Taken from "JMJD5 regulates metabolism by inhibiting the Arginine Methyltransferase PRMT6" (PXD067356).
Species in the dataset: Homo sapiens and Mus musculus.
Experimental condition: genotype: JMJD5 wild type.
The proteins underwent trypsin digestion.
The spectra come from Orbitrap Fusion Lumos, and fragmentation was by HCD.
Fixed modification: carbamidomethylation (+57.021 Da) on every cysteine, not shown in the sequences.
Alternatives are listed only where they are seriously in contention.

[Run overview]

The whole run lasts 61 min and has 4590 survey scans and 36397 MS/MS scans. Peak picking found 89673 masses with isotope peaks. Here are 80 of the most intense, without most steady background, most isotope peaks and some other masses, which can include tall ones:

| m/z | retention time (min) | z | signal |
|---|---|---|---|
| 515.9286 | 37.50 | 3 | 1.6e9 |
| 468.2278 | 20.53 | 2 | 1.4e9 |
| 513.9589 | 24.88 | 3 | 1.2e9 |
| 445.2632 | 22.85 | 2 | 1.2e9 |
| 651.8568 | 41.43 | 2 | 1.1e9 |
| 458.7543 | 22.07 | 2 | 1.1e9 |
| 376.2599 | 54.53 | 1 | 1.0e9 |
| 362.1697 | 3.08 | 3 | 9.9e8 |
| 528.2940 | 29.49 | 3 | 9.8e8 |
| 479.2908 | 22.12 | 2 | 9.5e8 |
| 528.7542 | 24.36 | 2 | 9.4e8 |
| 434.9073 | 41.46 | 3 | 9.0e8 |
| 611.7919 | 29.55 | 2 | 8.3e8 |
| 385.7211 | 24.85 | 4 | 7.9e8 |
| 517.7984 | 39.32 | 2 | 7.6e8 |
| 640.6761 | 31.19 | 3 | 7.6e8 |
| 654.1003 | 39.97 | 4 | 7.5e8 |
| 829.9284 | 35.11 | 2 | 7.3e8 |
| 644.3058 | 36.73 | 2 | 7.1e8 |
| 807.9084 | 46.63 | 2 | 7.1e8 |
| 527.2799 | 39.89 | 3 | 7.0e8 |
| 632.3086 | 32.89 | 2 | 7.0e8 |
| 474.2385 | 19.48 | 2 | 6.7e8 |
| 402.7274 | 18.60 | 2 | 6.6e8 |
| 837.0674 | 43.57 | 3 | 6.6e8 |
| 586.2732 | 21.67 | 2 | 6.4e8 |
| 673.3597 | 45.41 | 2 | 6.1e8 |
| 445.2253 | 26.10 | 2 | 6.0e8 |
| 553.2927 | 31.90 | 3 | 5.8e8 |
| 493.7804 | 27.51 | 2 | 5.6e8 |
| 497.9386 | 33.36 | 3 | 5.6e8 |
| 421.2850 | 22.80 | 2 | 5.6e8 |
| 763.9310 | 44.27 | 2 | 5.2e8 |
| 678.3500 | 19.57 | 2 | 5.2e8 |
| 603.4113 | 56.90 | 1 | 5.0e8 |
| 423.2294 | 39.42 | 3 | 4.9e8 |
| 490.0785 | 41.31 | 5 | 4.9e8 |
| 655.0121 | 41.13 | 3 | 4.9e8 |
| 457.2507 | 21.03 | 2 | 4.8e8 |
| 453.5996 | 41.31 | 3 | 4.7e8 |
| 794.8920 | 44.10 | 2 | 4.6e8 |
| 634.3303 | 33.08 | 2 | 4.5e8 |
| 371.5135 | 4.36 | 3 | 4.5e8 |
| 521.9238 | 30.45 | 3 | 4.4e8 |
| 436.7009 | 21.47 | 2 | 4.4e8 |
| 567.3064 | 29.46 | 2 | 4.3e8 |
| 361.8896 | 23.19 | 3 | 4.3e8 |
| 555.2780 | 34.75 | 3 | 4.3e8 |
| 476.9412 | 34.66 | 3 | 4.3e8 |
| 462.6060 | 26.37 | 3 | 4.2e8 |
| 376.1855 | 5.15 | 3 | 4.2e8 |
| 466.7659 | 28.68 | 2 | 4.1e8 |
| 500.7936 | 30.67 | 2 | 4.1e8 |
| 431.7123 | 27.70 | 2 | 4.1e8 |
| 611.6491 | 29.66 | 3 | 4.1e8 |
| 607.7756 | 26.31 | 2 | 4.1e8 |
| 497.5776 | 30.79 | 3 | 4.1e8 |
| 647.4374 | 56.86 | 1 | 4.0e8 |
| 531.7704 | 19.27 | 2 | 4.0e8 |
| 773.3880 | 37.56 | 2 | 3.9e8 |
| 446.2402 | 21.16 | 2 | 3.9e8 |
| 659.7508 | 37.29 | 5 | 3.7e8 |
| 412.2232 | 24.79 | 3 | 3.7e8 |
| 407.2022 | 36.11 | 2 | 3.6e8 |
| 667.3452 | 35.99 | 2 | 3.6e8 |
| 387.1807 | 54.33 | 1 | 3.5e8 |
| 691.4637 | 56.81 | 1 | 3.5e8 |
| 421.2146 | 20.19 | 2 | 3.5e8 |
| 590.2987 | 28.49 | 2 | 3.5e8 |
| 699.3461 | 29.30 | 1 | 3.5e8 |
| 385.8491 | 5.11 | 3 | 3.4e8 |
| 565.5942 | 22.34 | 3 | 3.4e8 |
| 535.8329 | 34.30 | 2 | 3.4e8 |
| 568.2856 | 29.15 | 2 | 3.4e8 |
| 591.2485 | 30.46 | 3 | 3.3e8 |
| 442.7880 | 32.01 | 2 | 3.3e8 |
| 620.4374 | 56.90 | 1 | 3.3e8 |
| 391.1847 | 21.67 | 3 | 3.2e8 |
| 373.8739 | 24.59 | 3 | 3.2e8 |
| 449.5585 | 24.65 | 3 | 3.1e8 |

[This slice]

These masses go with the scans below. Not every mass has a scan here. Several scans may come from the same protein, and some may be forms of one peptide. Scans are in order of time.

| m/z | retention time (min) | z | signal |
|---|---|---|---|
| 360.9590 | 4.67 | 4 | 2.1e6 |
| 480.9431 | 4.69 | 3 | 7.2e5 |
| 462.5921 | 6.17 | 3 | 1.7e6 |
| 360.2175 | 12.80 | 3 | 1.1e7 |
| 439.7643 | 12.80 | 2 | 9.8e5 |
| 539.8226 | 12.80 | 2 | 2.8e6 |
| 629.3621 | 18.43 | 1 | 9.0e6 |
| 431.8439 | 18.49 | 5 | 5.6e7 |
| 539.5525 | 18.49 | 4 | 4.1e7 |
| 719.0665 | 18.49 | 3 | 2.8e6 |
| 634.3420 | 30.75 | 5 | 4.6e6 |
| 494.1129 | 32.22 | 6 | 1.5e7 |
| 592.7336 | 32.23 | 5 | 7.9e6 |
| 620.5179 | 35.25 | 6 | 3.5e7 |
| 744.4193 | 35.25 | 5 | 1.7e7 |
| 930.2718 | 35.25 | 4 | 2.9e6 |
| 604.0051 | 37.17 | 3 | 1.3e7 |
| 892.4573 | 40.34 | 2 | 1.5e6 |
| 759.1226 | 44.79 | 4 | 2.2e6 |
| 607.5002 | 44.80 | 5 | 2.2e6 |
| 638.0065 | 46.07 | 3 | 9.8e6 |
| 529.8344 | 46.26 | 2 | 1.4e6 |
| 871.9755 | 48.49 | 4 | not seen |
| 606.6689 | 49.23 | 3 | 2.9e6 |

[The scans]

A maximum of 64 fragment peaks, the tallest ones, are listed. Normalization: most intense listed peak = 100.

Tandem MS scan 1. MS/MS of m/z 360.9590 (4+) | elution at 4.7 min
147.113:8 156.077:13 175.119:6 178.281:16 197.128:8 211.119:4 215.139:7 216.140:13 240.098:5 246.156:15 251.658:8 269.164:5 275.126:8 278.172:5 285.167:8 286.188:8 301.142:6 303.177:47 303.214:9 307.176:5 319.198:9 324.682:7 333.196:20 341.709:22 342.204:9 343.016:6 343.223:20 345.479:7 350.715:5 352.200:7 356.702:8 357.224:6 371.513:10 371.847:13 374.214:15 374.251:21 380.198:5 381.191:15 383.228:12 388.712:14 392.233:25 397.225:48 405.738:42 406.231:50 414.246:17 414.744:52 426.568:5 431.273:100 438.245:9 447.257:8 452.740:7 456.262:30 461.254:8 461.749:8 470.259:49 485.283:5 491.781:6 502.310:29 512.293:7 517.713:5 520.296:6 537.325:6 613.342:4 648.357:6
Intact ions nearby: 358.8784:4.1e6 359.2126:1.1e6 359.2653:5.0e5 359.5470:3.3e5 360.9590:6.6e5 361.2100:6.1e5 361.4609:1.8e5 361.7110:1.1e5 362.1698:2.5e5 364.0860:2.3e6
First choice: ELRRQQQAGARK 0.99
Source protein: RNA-binding protein 33 (RBM33, Q96EV2)
What each peak is: y1 147.113, y2 303.214, y3 374.251, y4 431.273, y4 2+ 216.140, y5 502.310, y5 2+ 251.658, b4 2+ 278.172, b5 2+ 342.204, b6 2+ 406.231, b7 2+ 470.259, y2-NH3 286.188, y3-NH3 357.224, y4-NH3 414.246, y5-NH3 485.283, y6-NH3 613.342, y6-NH3 2+ 307.176, b4-H2O 537.325, b4-H2O 2+ 269.164, b5-H2O 2+ 333.196, b6-H2O 2+ 397.225, b7-H2O 2+ 461.254, b7-NH3 2+ 461.749, a2 215.139, parent-NH3 4+ 356.702, internal RQ 285.167

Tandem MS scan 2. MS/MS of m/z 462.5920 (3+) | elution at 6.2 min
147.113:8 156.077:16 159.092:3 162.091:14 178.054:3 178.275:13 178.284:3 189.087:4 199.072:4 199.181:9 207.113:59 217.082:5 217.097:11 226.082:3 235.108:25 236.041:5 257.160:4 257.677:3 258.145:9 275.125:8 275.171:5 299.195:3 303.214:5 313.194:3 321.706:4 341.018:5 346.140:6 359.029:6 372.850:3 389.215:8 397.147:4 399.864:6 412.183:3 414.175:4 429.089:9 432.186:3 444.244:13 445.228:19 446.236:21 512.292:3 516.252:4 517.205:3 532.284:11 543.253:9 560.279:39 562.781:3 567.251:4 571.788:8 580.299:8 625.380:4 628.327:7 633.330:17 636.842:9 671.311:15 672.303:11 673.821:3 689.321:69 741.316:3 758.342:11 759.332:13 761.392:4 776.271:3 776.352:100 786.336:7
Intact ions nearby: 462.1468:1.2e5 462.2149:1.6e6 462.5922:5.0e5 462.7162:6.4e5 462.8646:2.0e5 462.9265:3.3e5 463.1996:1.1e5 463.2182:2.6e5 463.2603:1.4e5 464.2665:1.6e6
First choice: LIRNQQTNDRK 0.99
Source protein: Pre-mRNA-splicing factor CWC22 homolog (CWC22, Q9HCG8)
What each peak is: y1 147.113, y2 303.214, y4 532.284, y5 633.330, y6 761.392, y7 2+ 445.228, y9 2+ 580.299, y10 2+ 636.842, b5 625.380, b5 2+ 313.194, y9-NH3 2+ 571.788, y10-NH3 2+ 628.327, a2 199.181
Further peaks fit a co-eluting peptide: FSENGNQK (2+, m/z 462.21): b2 235.108, y2 275.171, y3 389.215, y4 446.236, y5 560.279, y6 689.321, y7 776.352

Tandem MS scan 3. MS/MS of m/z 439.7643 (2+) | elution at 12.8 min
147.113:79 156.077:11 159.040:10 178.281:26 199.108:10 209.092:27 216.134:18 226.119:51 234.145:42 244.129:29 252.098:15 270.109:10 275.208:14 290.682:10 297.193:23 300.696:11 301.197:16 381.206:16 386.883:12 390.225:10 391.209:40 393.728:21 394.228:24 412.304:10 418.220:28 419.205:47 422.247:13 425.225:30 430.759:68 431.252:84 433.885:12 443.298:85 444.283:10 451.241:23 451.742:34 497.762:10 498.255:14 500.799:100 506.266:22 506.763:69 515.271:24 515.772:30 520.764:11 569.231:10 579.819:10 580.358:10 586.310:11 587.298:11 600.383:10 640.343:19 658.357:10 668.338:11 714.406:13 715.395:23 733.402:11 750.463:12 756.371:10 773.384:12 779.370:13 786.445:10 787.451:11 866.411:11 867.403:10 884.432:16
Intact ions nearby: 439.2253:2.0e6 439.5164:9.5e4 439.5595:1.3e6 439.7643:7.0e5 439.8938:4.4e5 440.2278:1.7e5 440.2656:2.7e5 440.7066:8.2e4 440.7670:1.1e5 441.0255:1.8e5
First choice: QGIHPAKK 0.98
Source protein: RNA-binding protein 33 (RBM33, Q96EV2)
What each peak is: y1 147.113, y2 275.208, y4 443.298, y5 580.358, y5 2+ 290.682, y7 750.463, b4-H2O 418.220, b4-NH3 419.205, b5-H2O 515.271, b6-H2O 586.310, b6-NH3 587.298, b7-H2O 714.406, b7-NH3 715.395, parent-H2O 2+ 430.759, parent-NH3 2+ 431.252, internal PAK 297.193

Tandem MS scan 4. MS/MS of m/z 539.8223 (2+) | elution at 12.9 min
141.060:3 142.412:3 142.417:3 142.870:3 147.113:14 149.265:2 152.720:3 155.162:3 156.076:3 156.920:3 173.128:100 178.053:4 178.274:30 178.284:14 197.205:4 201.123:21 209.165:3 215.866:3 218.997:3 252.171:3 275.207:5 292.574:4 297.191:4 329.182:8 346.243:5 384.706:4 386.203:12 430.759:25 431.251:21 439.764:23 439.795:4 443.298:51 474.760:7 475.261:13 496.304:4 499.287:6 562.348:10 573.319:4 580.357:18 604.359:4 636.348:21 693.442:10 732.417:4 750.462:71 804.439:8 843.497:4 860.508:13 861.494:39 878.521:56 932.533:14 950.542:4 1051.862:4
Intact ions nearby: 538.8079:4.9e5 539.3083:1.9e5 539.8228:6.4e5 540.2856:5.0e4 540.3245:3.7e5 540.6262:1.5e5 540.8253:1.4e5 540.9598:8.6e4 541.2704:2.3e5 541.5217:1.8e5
Against scan 3, the neutral mass is about 200.12 Da heavier. The two peak together, so the shorter may have broken off the longer in the ion source. Shared peaks include scan 3's y1, y2, y4, y5 and y7.
First choice: SIQGIHPAKK 0.99
Source protein: RNA-binding protein 33 (RBM33, Q96EV2)
What each peak is: y1 147.113, y2 275.207, y3 346.243, y4 443.298, y5 580.357, y6 693.442, y7 750.462, y8 878.521, y8 2+ 439.764, y9 2+ 496.304, b2 201.123, b3 329.182, b4 386.203, b5 499.287, b6 636.348, b8 804.439, b9 932.533, y8-NH3 861.494, y8-NH3 2+ 431.251, a2 173.128, internal PAK 297.191

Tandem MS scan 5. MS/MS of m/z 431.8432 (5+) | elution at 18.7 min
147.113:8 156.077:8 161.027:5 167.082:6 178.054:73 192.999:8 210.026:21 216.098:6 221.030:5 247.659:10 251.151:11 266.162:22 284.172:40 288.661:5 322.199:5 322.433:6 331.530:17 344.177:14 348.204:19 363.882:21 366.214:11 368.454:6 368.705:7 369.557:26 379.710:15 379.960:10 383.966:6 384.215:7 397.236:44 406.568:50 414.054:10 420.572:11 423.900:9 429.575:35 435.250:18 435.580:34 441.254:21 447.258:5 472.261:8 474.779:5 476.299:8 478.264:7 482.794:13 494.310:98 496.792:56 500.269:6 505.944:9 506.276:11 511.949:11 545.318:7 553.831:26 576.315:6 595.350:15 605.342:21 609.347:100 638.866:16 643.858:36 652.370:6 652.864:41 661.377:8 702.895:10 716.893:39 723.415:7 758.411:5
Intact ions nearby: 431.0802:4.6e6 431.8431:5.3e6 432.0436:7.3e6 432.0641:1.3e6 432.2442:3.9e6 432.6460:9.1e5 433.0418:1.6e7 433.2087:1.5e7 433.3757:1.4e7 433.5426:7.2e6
First choice: HLRQTRTVPQSQTQPLHK 0.99
Source protein: RNA-binding protein 33 (RBM33, Q96EV2)
What each peak is: y1 147.113, y2 284.172, y4 494.310, y4 2+ 247.659, y6 723.415, b2 251.151, b7 2+ 447.258, b8 2+ 496.792, b8 3+ 331.530, b9 2+ 545.318, b9 3+ 363.882, b10 2+ 609.347, b10 3+ 406.568, b11 2+ 652.864, b11 3+ 435.580, b12 2+ 716.893, b12 3+ 478.264, b13 3+ 511.949, y2-H2O 266.162, y4-H2O 476.299, y5-NH3 605.342, b11-H2O 2+ 643.858, b13-H2O 2+ 758.411, internal QS 216.098, internal PLH 348.204

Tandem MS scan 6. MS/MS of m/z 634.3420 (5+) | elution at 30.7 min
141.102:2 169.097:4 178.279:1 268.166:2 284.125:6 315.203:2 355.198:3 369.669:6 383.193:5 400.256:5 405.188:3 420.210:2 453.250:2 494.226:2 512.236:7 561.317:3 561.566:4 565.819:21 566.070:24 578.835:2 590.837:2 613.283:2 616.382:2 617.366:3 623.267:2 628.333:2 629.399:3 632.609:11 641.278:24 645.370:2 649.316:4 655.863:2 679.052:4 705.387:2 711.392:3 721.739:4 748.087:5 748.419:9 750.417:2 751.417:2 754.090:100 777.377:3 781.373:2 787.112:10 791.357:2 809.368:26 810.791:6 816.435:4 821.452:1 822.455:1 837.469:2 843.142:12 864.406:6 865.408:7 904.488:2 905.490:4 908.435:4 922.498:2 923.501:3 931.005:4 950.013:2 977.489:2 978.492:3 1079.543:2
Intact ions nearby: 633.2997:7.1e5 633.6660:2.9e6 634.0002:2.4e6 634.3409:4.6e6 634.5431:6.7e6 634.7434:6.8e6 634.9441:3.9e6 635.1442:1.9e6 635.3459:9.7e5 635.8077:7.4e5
First choice: PADVEEPAVPQTPRVASIQGRPQDTKPGVK 0.90
Source protein: RNA-binding protein 33 (RBM33, Q96EV2)
What each peak is: y4 400.256, y6 629.399, y6 2+ 315.203, y12 2+ 655.863, y18 3+ 645.370, y19 3+ 679.052, y20 3+ 721.739, y21 3+ 754.090, y22 3+ 787.112, y23 3+ 810.791, y24 3+ 843.142, b2 169.097, b3 284.125, b4 383.193, b5 512.236, b6 641.278, b8 809.368, b9 908.435, b5-H2O 494.226, b6-H2O 623.267, b8-H2O 791.357, a2 141.102, a4 355.198, a6 613.283, a8 781.373, internal PAV 268.166

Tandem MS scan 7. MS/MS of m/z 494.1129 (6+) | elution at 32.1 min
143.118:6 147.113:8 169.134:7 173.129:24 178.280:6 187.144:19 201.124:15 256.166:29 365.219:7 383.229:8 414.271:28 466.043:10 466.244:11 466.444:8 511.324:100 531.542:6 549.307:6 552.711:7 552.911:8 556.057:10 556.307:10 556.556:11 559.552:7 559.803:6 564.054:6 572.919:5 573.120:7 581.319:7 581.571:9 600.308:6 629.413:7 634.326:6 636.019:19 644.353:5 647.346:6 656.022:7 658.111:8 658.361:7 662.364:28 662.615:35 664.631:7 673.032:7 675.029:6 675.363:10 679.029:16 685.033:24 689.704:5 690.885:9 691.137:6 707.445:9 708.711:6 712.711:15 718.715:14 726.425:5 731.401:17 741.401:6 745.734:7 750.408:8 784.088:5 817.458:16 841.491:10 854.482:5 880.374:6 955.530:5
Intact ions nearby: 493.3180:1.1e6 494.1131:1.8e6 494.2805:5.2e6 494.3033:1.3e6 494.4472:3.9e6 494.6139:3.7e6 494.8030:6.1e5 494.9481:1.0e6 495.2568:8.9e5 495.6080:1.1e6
First choice: VTLTRGGLQQPPHLPAGPHAHSPVPPGIK 0.90
Source protein: RNA-binding protein 33 (RBM33, Q96EV2)
What each peak is: y1 147.113, y4 414.271, y5 511.324, y5 2+ 256.166, y7 707.445, y15 2+ 731.401, y19 3+ 636.019, b2 201.124, b23 3+ 784.088, a2 173.129, internal PPGI 365.219

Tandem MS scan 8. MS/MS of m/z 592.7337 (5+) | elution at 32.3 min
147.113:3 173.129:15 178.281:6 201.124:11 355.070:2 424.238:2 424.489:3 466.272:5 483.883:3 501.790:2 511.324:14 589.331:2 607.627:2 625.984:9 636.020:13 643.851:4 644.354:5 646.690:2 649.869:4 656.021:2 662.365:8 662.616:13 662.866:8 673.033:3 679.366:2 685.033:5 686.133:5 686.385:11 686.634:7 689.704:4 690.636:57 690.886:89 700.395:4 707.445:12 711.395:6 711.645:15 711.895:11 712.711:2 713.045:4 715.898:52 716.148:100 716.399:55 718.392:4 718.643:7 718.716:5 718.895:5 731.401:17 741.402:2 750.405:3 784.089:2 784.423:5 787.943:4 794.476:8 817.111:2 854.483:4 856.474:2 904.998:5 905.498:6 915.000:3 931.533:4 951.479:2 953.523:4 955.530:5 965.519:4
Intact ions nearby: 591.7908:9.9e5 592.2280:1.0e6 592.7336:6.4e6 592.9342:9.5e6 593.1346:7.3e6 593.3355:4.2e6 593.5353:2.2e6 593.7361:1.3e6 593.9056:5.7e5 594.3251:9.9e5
The same neutral mass as scan 7, at another charge and at about the same time. Recurring here: that scan's b2, b23 3+, y1, y5, y7, y15 2+ and y19 3+.
First choice: VTLTRGGLQQPPHLPAGPHAHSPVPPGIK 0.90
Source protein: RNA-binding protein 33 (RBM33, Q96EV2)
What each peak is: y1 147.113, y5 511.324, y7 707.445, y8 794.476, y9 931.533, y9 2+ 466.272, y10 2+ 501.790, y15 2+ 731.401, y16 2+ 787.943, y17 2+ 856.474, y18 2+ 904.998, y19 2+ 953.523, y19 3+ 636.020, b2 201.124, b23 3+ 784.089, b24 3+ 817.111, a2 173.129, parent-NH3 5+ 589.331, b23 3+ M+1 784.423, y18 2+ M+1 905.498

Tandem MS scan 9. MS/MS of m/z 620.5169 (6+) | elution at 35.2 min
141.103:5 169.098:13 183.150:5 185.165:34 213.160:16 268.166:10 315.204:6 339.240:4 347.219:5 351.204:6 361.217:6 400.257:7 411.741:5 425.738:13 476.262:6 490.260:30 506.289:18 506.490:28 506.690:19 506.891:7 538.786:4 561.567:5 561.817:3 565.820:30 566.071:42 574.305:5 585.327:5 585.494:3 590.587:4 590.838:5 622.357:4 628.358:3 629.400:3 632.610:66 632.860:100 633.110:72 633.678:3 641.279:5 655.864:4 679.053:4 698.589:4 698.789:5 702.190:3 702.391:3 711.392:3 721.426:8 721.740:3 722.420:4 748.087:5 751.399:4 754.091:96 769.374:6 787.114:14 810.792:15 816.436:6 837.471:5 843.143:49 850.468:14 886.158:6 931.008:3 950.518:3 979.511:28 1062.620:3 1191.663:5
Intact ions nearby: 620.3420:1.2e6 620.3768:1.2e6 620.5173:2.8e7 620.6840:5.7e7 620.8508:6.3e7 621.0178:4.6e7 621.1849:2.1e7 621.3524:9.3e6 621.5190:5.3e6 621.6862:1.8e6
Against scan 6, this peptide measures about 550.38 Da heavier. Shared peaks include that scan's y6 2+, y12 2+, y19 3+, y20 3+, y21 3+, y22 3+, y23 3+ and y24 3+. Shifted by that mass: that scan's b5 to 1062.620 (b10 here), b6 to 1191.663 (b11 here).
First choice: VLPIKPADVEEPAVPQTPRVASIQGRPQDTKPGVK 0.90
Source protein: RNA-binding protein 33 (RBM33, Q96EV2)
What each peak is: y4 400.257, y6 629.400, y6 2+ 315.204, y12 2+ 655.864, y19 3+ 679.053, y20 3+ 721.740, y21 3+ 754.091, y22 3+ 787.114, y23 3+ 810.792, y24 3+ 843.143, y25 3+ 886.158, b2 213.160, b10 1062.620, b11 1191.663, y9-H2O 2+ 476.262, a2 185.165, internal PAV 268.166, internal PIK 339.240, internal PIKPAD 622.357, internal PADVEE 641.279

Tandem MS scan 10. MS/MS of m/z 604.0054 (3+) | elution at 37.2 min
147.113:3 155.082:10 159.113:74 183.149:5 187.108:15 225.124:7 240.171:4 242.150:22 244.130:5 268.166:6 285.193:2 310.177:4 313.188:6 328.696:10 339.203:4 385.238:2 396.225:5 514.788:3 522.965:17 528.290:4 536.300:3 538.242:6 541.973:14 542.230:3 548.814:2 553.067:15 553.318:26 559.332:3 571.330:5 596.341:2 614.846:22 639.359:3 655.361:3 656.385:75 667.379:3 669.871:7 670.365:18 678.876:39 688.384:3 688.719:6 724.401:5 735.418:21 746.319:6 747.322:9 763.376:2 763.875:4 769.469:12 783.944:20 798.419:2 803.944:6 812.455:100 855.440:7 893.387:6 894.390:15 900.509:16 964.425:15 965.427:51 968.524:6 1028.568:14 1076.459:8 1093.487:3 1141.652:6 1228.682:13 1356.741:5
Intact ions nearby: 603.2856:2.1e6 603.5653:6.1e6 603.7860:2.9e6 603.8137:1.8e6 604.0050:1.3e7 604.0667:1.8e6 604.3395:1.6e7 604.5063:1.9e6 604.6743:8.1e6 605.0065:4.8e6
First choice: SVGPIQSLQMLPQQRK 0.99
Source protein: RNA-binding protein 33 (RBM33, Q96EV2)
What each peak is: y1 147.113, y4 559.332, y5 656.385, y5 2+ 328.696, y6 769.469, y6 2+ 385.238, y7 900.509, y8 1028.568, y8 2+ 514.788, y9 1141.652, y9 2+ 571.330, y10 1228.682, y10 2+ 614.846, y11 1356.741, y11 2+ 678.876, y12 2+ 735.418, y13 2+ 783.944, y13 3+ 522.965, y14 2+ 812.455, y14 3+ 541.973, b2 187.108, b3 244.130, y5-NH3 639.359, y11-H2O 2+ 669.871, y11-NH3 2+ 670.365, y14-NH3 2+ 803.944, a2 159.113, internal GP 155.082, internal IQ 242.150, internal GPI 268.166, internal PIQ 339.203, internal GPIQ 396.225, internal PIQSLQ 667.379

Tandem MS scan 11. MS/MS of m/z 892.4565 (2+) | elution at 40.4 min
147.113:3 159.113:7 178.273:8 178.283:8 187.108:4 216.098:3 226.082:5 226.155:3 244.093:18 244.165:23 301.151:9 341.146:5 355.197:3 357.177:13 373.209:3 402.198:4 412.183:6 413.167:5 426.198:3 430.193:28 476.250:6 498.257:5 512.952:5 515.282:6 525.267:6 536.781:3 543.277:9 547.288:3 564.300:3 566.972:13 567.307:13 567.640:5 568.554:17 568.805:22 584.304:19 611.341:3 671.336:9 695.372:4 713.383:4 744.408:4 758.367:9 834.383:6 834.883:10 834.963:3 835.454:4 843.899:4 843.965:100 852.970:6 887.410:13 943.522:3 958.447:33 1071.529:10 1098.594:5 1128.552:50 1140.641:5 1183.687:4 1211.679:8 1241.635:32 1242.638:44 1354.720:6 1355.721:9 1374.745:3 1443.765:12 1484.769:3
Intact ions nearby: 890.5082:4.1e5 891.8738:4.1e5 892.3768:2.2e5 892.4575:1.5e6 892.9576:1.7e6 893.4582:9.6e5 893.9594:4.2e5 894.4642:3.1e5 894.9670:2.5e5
First choice: SVNEILGLAESSPNEPK 0.99
Source protein: Caspase activity and apoptosis inhibitor 1 (CAAP1, Q9H8G2)
What each peak is: y1 147.113, y2 244.165, y3 373.209, y5 584.304, y6 671.336, y7 758.367, y8 887.410, y9 958.447, y10 1071.529, y11 1128.552, y12 1241.635, y13 1354.720, b2 187.108, b3 301.151, b4 430.193, b5 543.277, b7 713.383, y2-H2O 226.155, y3-H2O 355.197, b4-H2O 412.183, b4-NH3 413.167, b5-H2O 525.267, b7-H2O 695.372, a2 159.113, a4 402.198, a5 515.282, internal NE-CO 216.098, internal NE-H2O 226.082, internal NE 244.093, internal PNE 341.146, internal NEI 357.177, y12 M+1 1242.638

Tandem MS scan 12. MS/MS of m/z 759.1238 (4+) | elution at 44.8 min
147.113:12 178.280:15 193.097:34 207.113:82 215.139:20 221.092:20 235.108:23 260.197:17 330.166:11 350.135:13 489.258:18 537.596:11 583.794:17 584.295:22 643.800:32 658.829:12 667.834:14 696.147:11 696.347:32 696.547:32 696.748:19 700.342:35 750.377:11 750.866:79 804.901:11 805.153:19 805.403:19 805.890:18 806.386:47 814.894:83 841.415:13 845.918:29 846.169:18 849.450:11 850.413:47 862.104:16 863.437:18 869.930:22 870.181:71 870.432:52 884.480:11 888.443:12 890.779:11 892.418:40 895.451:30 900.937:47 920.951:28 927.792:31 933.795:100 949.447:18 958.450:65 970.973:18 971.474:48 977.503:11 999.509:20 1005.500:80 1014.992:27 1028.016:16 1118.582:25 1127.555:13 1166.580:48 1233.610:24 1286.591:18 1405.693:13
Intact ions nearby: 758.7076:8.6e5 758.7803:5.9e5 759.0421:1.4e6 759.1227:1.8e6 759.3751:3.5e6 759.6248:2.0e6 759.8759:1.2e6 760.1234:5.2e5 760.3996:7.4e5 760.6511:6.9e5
First choice: AYDTVREGILDTAQTICDVASRGHEQK 0.99
Source protein: Autophagy-related protein 2 homolog A (ATG2A, Q2TAZ0)
What each peak is: y1 147.113, y11 1286.591, y11 2+ 643.800, y12 2+ 700.342, y13 2+ 750.866, y14 2+ 814.894, y15 2+ 850.413, y16 2+ 900.937, y17 2+ 958.450, y18 2+ 1014.992, y24 3+ 895.451, y25 3+ 933.795, b2 235.108, b3 350.135, b8 892.418, b9 1005.500, b10 1118.582, b11 1233.610, b12 2+ 667.834, b13 1405.693, y14-H2O 2+ 805.890, y14-NH3 2+ 806.386, y17-H2O 2+ 949.447, b12-H2O 2+ 658.829, a2 207.113, a9 977.503, internal TI 215.139, internal LDT 330.166

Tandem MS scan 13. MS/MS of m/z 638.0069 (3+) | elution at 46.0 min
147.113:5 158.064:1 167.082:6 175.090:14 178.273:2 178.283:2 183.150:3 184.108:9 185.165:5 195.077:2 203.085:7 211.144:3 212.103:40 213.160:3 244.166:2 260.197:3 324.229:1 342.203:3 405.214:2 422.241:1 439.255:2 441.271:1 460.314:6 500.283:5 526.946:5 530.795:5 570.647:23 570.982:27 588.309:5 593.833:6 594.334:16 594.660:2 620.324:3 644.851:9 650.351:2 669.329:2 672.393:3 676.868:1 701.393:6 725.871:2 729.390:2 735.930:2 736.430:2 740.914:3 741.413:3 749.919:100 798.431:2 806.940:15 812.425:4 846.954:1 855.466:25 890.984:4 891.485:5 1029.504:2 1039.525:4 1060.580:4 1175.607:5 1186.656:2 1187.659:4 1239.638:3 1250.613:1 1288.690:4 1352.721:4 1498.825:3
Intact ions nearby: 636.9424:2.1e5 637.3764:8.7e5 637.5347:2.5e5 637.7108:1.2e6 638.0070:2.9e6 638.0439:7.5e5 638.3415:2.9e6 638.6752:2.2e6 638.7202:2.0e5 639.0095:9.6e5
First choice: MAPNPLLDTMRPDSLLK 0.99
Source protein: Autophagy-related protein 2 homolog A (ATG2A, Q2TAZ0)
What each peak is: y1 147.113, y2 260.197, y4 460.314, y6 672.393, y9 1060.580, y9 2+ 530.795, y10 1175.607, y10 2+ 588.309, y11 1288.690, y11 2+ 644.851, y12 2+ 701.393, y13 1498.825, y13 2+ 749.919, y14 2+ 806.940, y15 2+ 855.466, y15 3+ 570.647, y16 2+ 890.984, b2 203.085, y13-H2O 2+ 740.914, y14-NH3 2+ 798.431, y15-NH3 2+ 846.954, a2 175.090, internal PL-CO 183.150, internal PN-CO 184.108, internal PL 211.144, internal PN 212.103, internal PLL 324.229, internal LLD 342.203, internal PNPL 422.241, internal PLLD 439.255, internal PNPLLD 650.351, y15 3+ M+1 570.982, y13-H2O 2+ M+1 741.413, y16 2+ M+1 891.485

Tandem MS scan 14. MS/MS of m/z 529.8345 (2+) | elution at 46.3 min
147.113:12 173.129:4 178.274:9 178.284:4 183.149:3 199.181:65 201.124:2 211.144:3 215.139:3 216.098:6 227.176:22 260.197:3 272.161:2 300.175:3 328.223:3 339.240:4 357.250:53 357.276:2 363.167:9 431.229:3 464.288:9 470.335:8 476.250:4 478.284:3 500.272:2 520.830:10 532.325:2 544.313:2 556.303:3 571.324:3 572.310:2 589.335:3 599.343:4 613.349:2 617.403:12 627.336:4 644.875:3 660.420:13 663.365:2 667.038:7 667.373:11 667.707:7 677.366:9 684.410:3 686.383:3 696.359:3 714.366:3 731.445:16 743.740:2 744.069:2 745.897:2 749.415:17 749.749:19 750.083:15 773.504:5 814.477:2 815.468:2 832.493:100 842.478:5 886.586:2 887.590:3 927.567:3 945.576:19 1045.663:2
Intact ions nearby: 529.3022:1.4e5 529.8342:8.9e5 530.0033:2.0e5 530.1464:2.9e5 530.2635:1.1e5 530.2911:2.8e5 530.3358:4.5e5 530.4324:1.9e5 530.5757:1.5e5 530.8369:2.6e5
First choice: LLTNFLPLK 0.99
Source protein: GTP-binding protein 10 (GTPBP10, A4D1E9)
What each peak is: y1 147.113, y2 260.197, y3 357.250, y4 470.335, y5 617.403, y6 731.445, y7 832.493, y8 945.576, b2 227.176, b3 328.223, b5 589.335, y3-H2O 339.240, y7-H2O 814.477, y7-NH3 815.468, y8-H2O 927.567, y8-H2O 2+ 464.288, b5-H2O 571.324, b5-NH3 572.310, b6-H2O 684.410, a2 199.181, parent-H2O 2+ 520.830, internal LP-CO 183.149, internal LP 211.144, internal LT 215.139, internal TN 216.098, internal TNF 363.167, internal LTNF 476.250

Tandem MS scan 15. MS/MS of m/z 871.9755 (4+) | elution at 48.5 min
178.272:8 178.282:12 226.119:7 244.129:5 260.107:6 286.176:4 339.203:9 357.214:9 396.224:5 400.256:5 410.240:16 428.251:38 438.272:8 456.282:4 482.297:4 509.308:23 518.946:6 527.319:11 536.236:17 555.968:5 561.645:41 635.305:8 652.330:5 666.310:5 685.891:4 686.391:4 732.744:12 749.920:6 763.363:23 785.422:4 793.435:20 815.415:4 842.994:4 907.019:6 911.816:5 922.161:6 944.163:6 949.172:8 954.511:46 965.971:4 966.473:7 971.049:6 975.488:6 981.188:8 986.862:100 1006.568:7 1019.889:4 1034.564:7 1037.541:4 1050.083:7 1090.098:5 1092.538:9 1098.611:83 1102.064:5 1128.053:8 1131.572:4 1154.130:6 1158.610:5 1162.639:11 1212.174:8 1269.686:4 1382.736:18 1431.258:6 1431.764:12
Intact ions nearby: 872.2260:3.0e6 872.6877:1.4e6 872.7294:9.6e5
First choice: AATLAVPPPEDVQPSAQQLELLELEMRARAIK 0.90
Source protein: Caspase activity and apoptosis inhibitor 1 (CAAP1, Q9H8G2)
What each peak is: y14 2+ 842.994, y15 2+ 907.019, y16 2+ 971.049, y17 2+ 1006.568, y18 2+ 1050.083, y19 2+ 1098.611, y19 3+ 732.744, y20 2+ 1162.639, y21 2+ 1212.174, y22 2+ 1269.686, y24 2+ 1382.736, y24 3+ 922.161, y25 2+ 1431.258, y25 3+ 954.511, y26 3+ 986.862, y27 3+ 1019.889, b3 244.129, b4 357.214, b5 428.251, b6 527.319, y19-NH3 2+ 1090.098, y20-NH3 2+ 1154.130, b3-H2O 226.119, b4-H2O 339.203, b5-H2O 410.240, b6-H2O 509.308, a5 400.256, internal ATL 286.176, internal PPPED 536.236, internal PPPEDV 635.305, internal PPEDVQ 666.310, y25 2+ M+1 1431.764

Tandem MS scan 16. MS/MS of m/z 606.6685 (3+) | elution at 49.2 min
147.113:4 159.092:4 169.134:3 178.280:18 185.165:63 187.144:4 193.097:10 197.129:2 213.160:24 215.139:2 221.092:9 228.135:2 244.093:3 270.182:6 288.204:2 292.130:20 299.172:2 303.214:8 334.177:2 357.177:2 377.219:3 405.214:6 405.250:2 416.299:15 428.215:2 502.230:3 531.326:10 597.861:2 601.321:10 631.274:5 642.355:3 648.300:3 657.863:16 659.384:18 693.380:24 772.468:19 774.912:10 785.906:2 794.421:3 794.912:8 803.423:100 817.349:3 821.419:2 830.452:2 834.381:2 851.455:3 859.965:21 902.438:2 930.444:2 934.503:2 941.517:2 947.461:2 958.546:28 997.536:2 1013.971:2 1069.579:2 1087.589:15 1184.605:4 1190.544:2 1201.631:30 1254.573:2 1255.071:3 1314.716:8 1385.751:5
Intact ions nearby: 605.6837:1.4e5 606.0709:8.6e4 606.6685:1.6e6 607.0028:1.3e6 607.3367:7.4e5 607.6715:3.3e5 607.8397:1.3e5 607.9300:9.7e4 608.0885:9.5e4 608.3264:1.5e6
First choice: VLGYALNEWLQDIRK 0.99
Source protein: Autophagy-related protein 2 homolog A (ATG2A, Q2TAZ0)
What each peak is: y1 147.113, y2 303.214, y3 416.299, y4 531.326, y5 659.384, y6 772.468, y7 958.546, y8 1087.589, y9 1201.631, y9 2+ 601.321, y10 1314.716, y10 2+ 657.863, y11 1385.751, y11 2+ 693.380, y12 2+ 774.912, y13 2+ 803.423, y14 2+ 859.965, b2 213.160, b3 270.182, y5-NH3 642.355, y7-NH3 941.517, y8-H2O 1069.579, y9-NH3 1184.605, y13-H2O 2+ 794.421, y13-NH3 2+ 794.912, y14-NH3 2+ 851.455, a2 185.165, internal GY-CO 193.097, internal GY 221.092, internal LN 228.135, internal NE 244.093, internal GYA 292.130, internal ALN 299.172, internal LGY 334.177, internal LNE 357.177, internal LGYA 405.214, internal ALNE 428.215, imm. W 159.092

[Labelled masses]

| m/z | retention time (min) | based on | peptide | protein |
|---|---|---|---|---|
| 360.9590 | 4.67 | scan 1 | ELRRQQQAGARK | RBM33 |
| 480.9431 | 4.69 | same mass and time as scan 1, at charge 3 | ELRRQQQAGARK | RBM33 |
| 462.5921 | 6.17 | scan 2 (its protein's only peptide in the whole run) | LIRNQQTNDRK | CWC22 (rests on one peptide) |
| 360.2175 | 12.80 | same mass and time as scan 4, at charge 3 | SIQGIHPAKK | RBM33 |
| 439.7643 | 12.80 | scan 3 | QGIHPAKK | RBM33 |
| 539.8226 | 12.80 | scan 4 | SIQGIHPAKK | RBM33 |
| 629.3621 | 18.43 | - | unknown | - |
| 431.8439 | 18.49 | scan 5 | HLRQTRTVPQSQTQPLHK | RBM33 |
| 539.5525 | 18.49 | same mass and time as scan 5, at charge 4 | HLRQTRTVPQSQTQPLHK | RBM33 |
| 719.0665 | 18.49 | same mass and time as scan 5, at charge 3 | HLRQTRTVPQSQTQPLHK | RBM33 |
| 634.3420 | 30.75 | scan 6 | PADVEEPAVPQTPRVASIQGRPQDTKPGVK | RBM33 |
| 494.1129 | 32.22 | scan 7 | VTLTRGGLQQPPHLPAGPHAHSPVPPGIK | RBM33 |
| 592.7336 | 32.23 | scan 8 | VTLTRGGLQQPPHLPAGPHAHSPVPPGIK | RBM33 |
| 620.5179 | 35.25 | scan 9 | VLPIKPADVEEPAVPQTPRVASIQGRPQDTKPGVK | RBM33 |
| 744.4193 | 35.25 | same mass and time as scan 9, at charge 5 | VLPIKPADVEEPAVPQTPRVASIQGRPQDTKPGVK | RBM33 |
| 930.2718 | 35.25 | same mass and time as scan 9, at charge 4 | VLPIKPADVEEPAVPQTPRVASIQGRPQDTKPGVK | RBM33 |
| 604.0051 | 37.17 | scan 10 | SVGPIQSLQMLPQQRK | RBM33 |
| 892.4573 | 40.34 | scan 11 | SVNEILGLAESSPNEPK | CAAP1 |
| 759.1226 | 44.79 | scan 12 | AYDTVREGILDTAQTICDVASRGHEQK | ATG2A |
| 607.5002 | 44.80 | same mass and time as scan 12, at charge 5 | AYDTVREGILDTAQTICDVASRGHEQK | ATG2A |
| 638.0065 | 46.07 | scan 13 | MAPNPLLDTMRPDSLLK | ATG2A |
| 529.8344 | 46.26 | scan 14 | LLTNFLPLK | GTPBP10 |
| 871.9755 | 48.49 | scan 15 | AATLAVPPPEDVQPSAQQLELLELEMRARAIK | CAAP1 |
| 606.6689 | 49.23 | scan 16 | VLGYALNEWLQDIRK | ATG2A |

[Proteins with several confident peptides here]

- Scans 1, 3, 4, 5, 6, 7, 8, 9 and 10: 8 peptides of RNA-binding protein 33 (RBM33, Q96EV2). These scans cover residues 809-820, 912-964, 1024-1062 and 1120-1135 of its 1170 residues.
- Scans 11 and 15: 2 peptides of Caspase activity and apoptosis inhibitor 1 (CAAP1, Q9H8G2). These scans cover residues 301-349 of its 361 residues.
- Scans 12, 13 and 16: 3 peptides of Autophagy-related protein 2 homolog A (ATG2A, Q2TAZ0). These scans cover residues 412-428, 1724-1738 and 1854-1880 of its 1938 residues.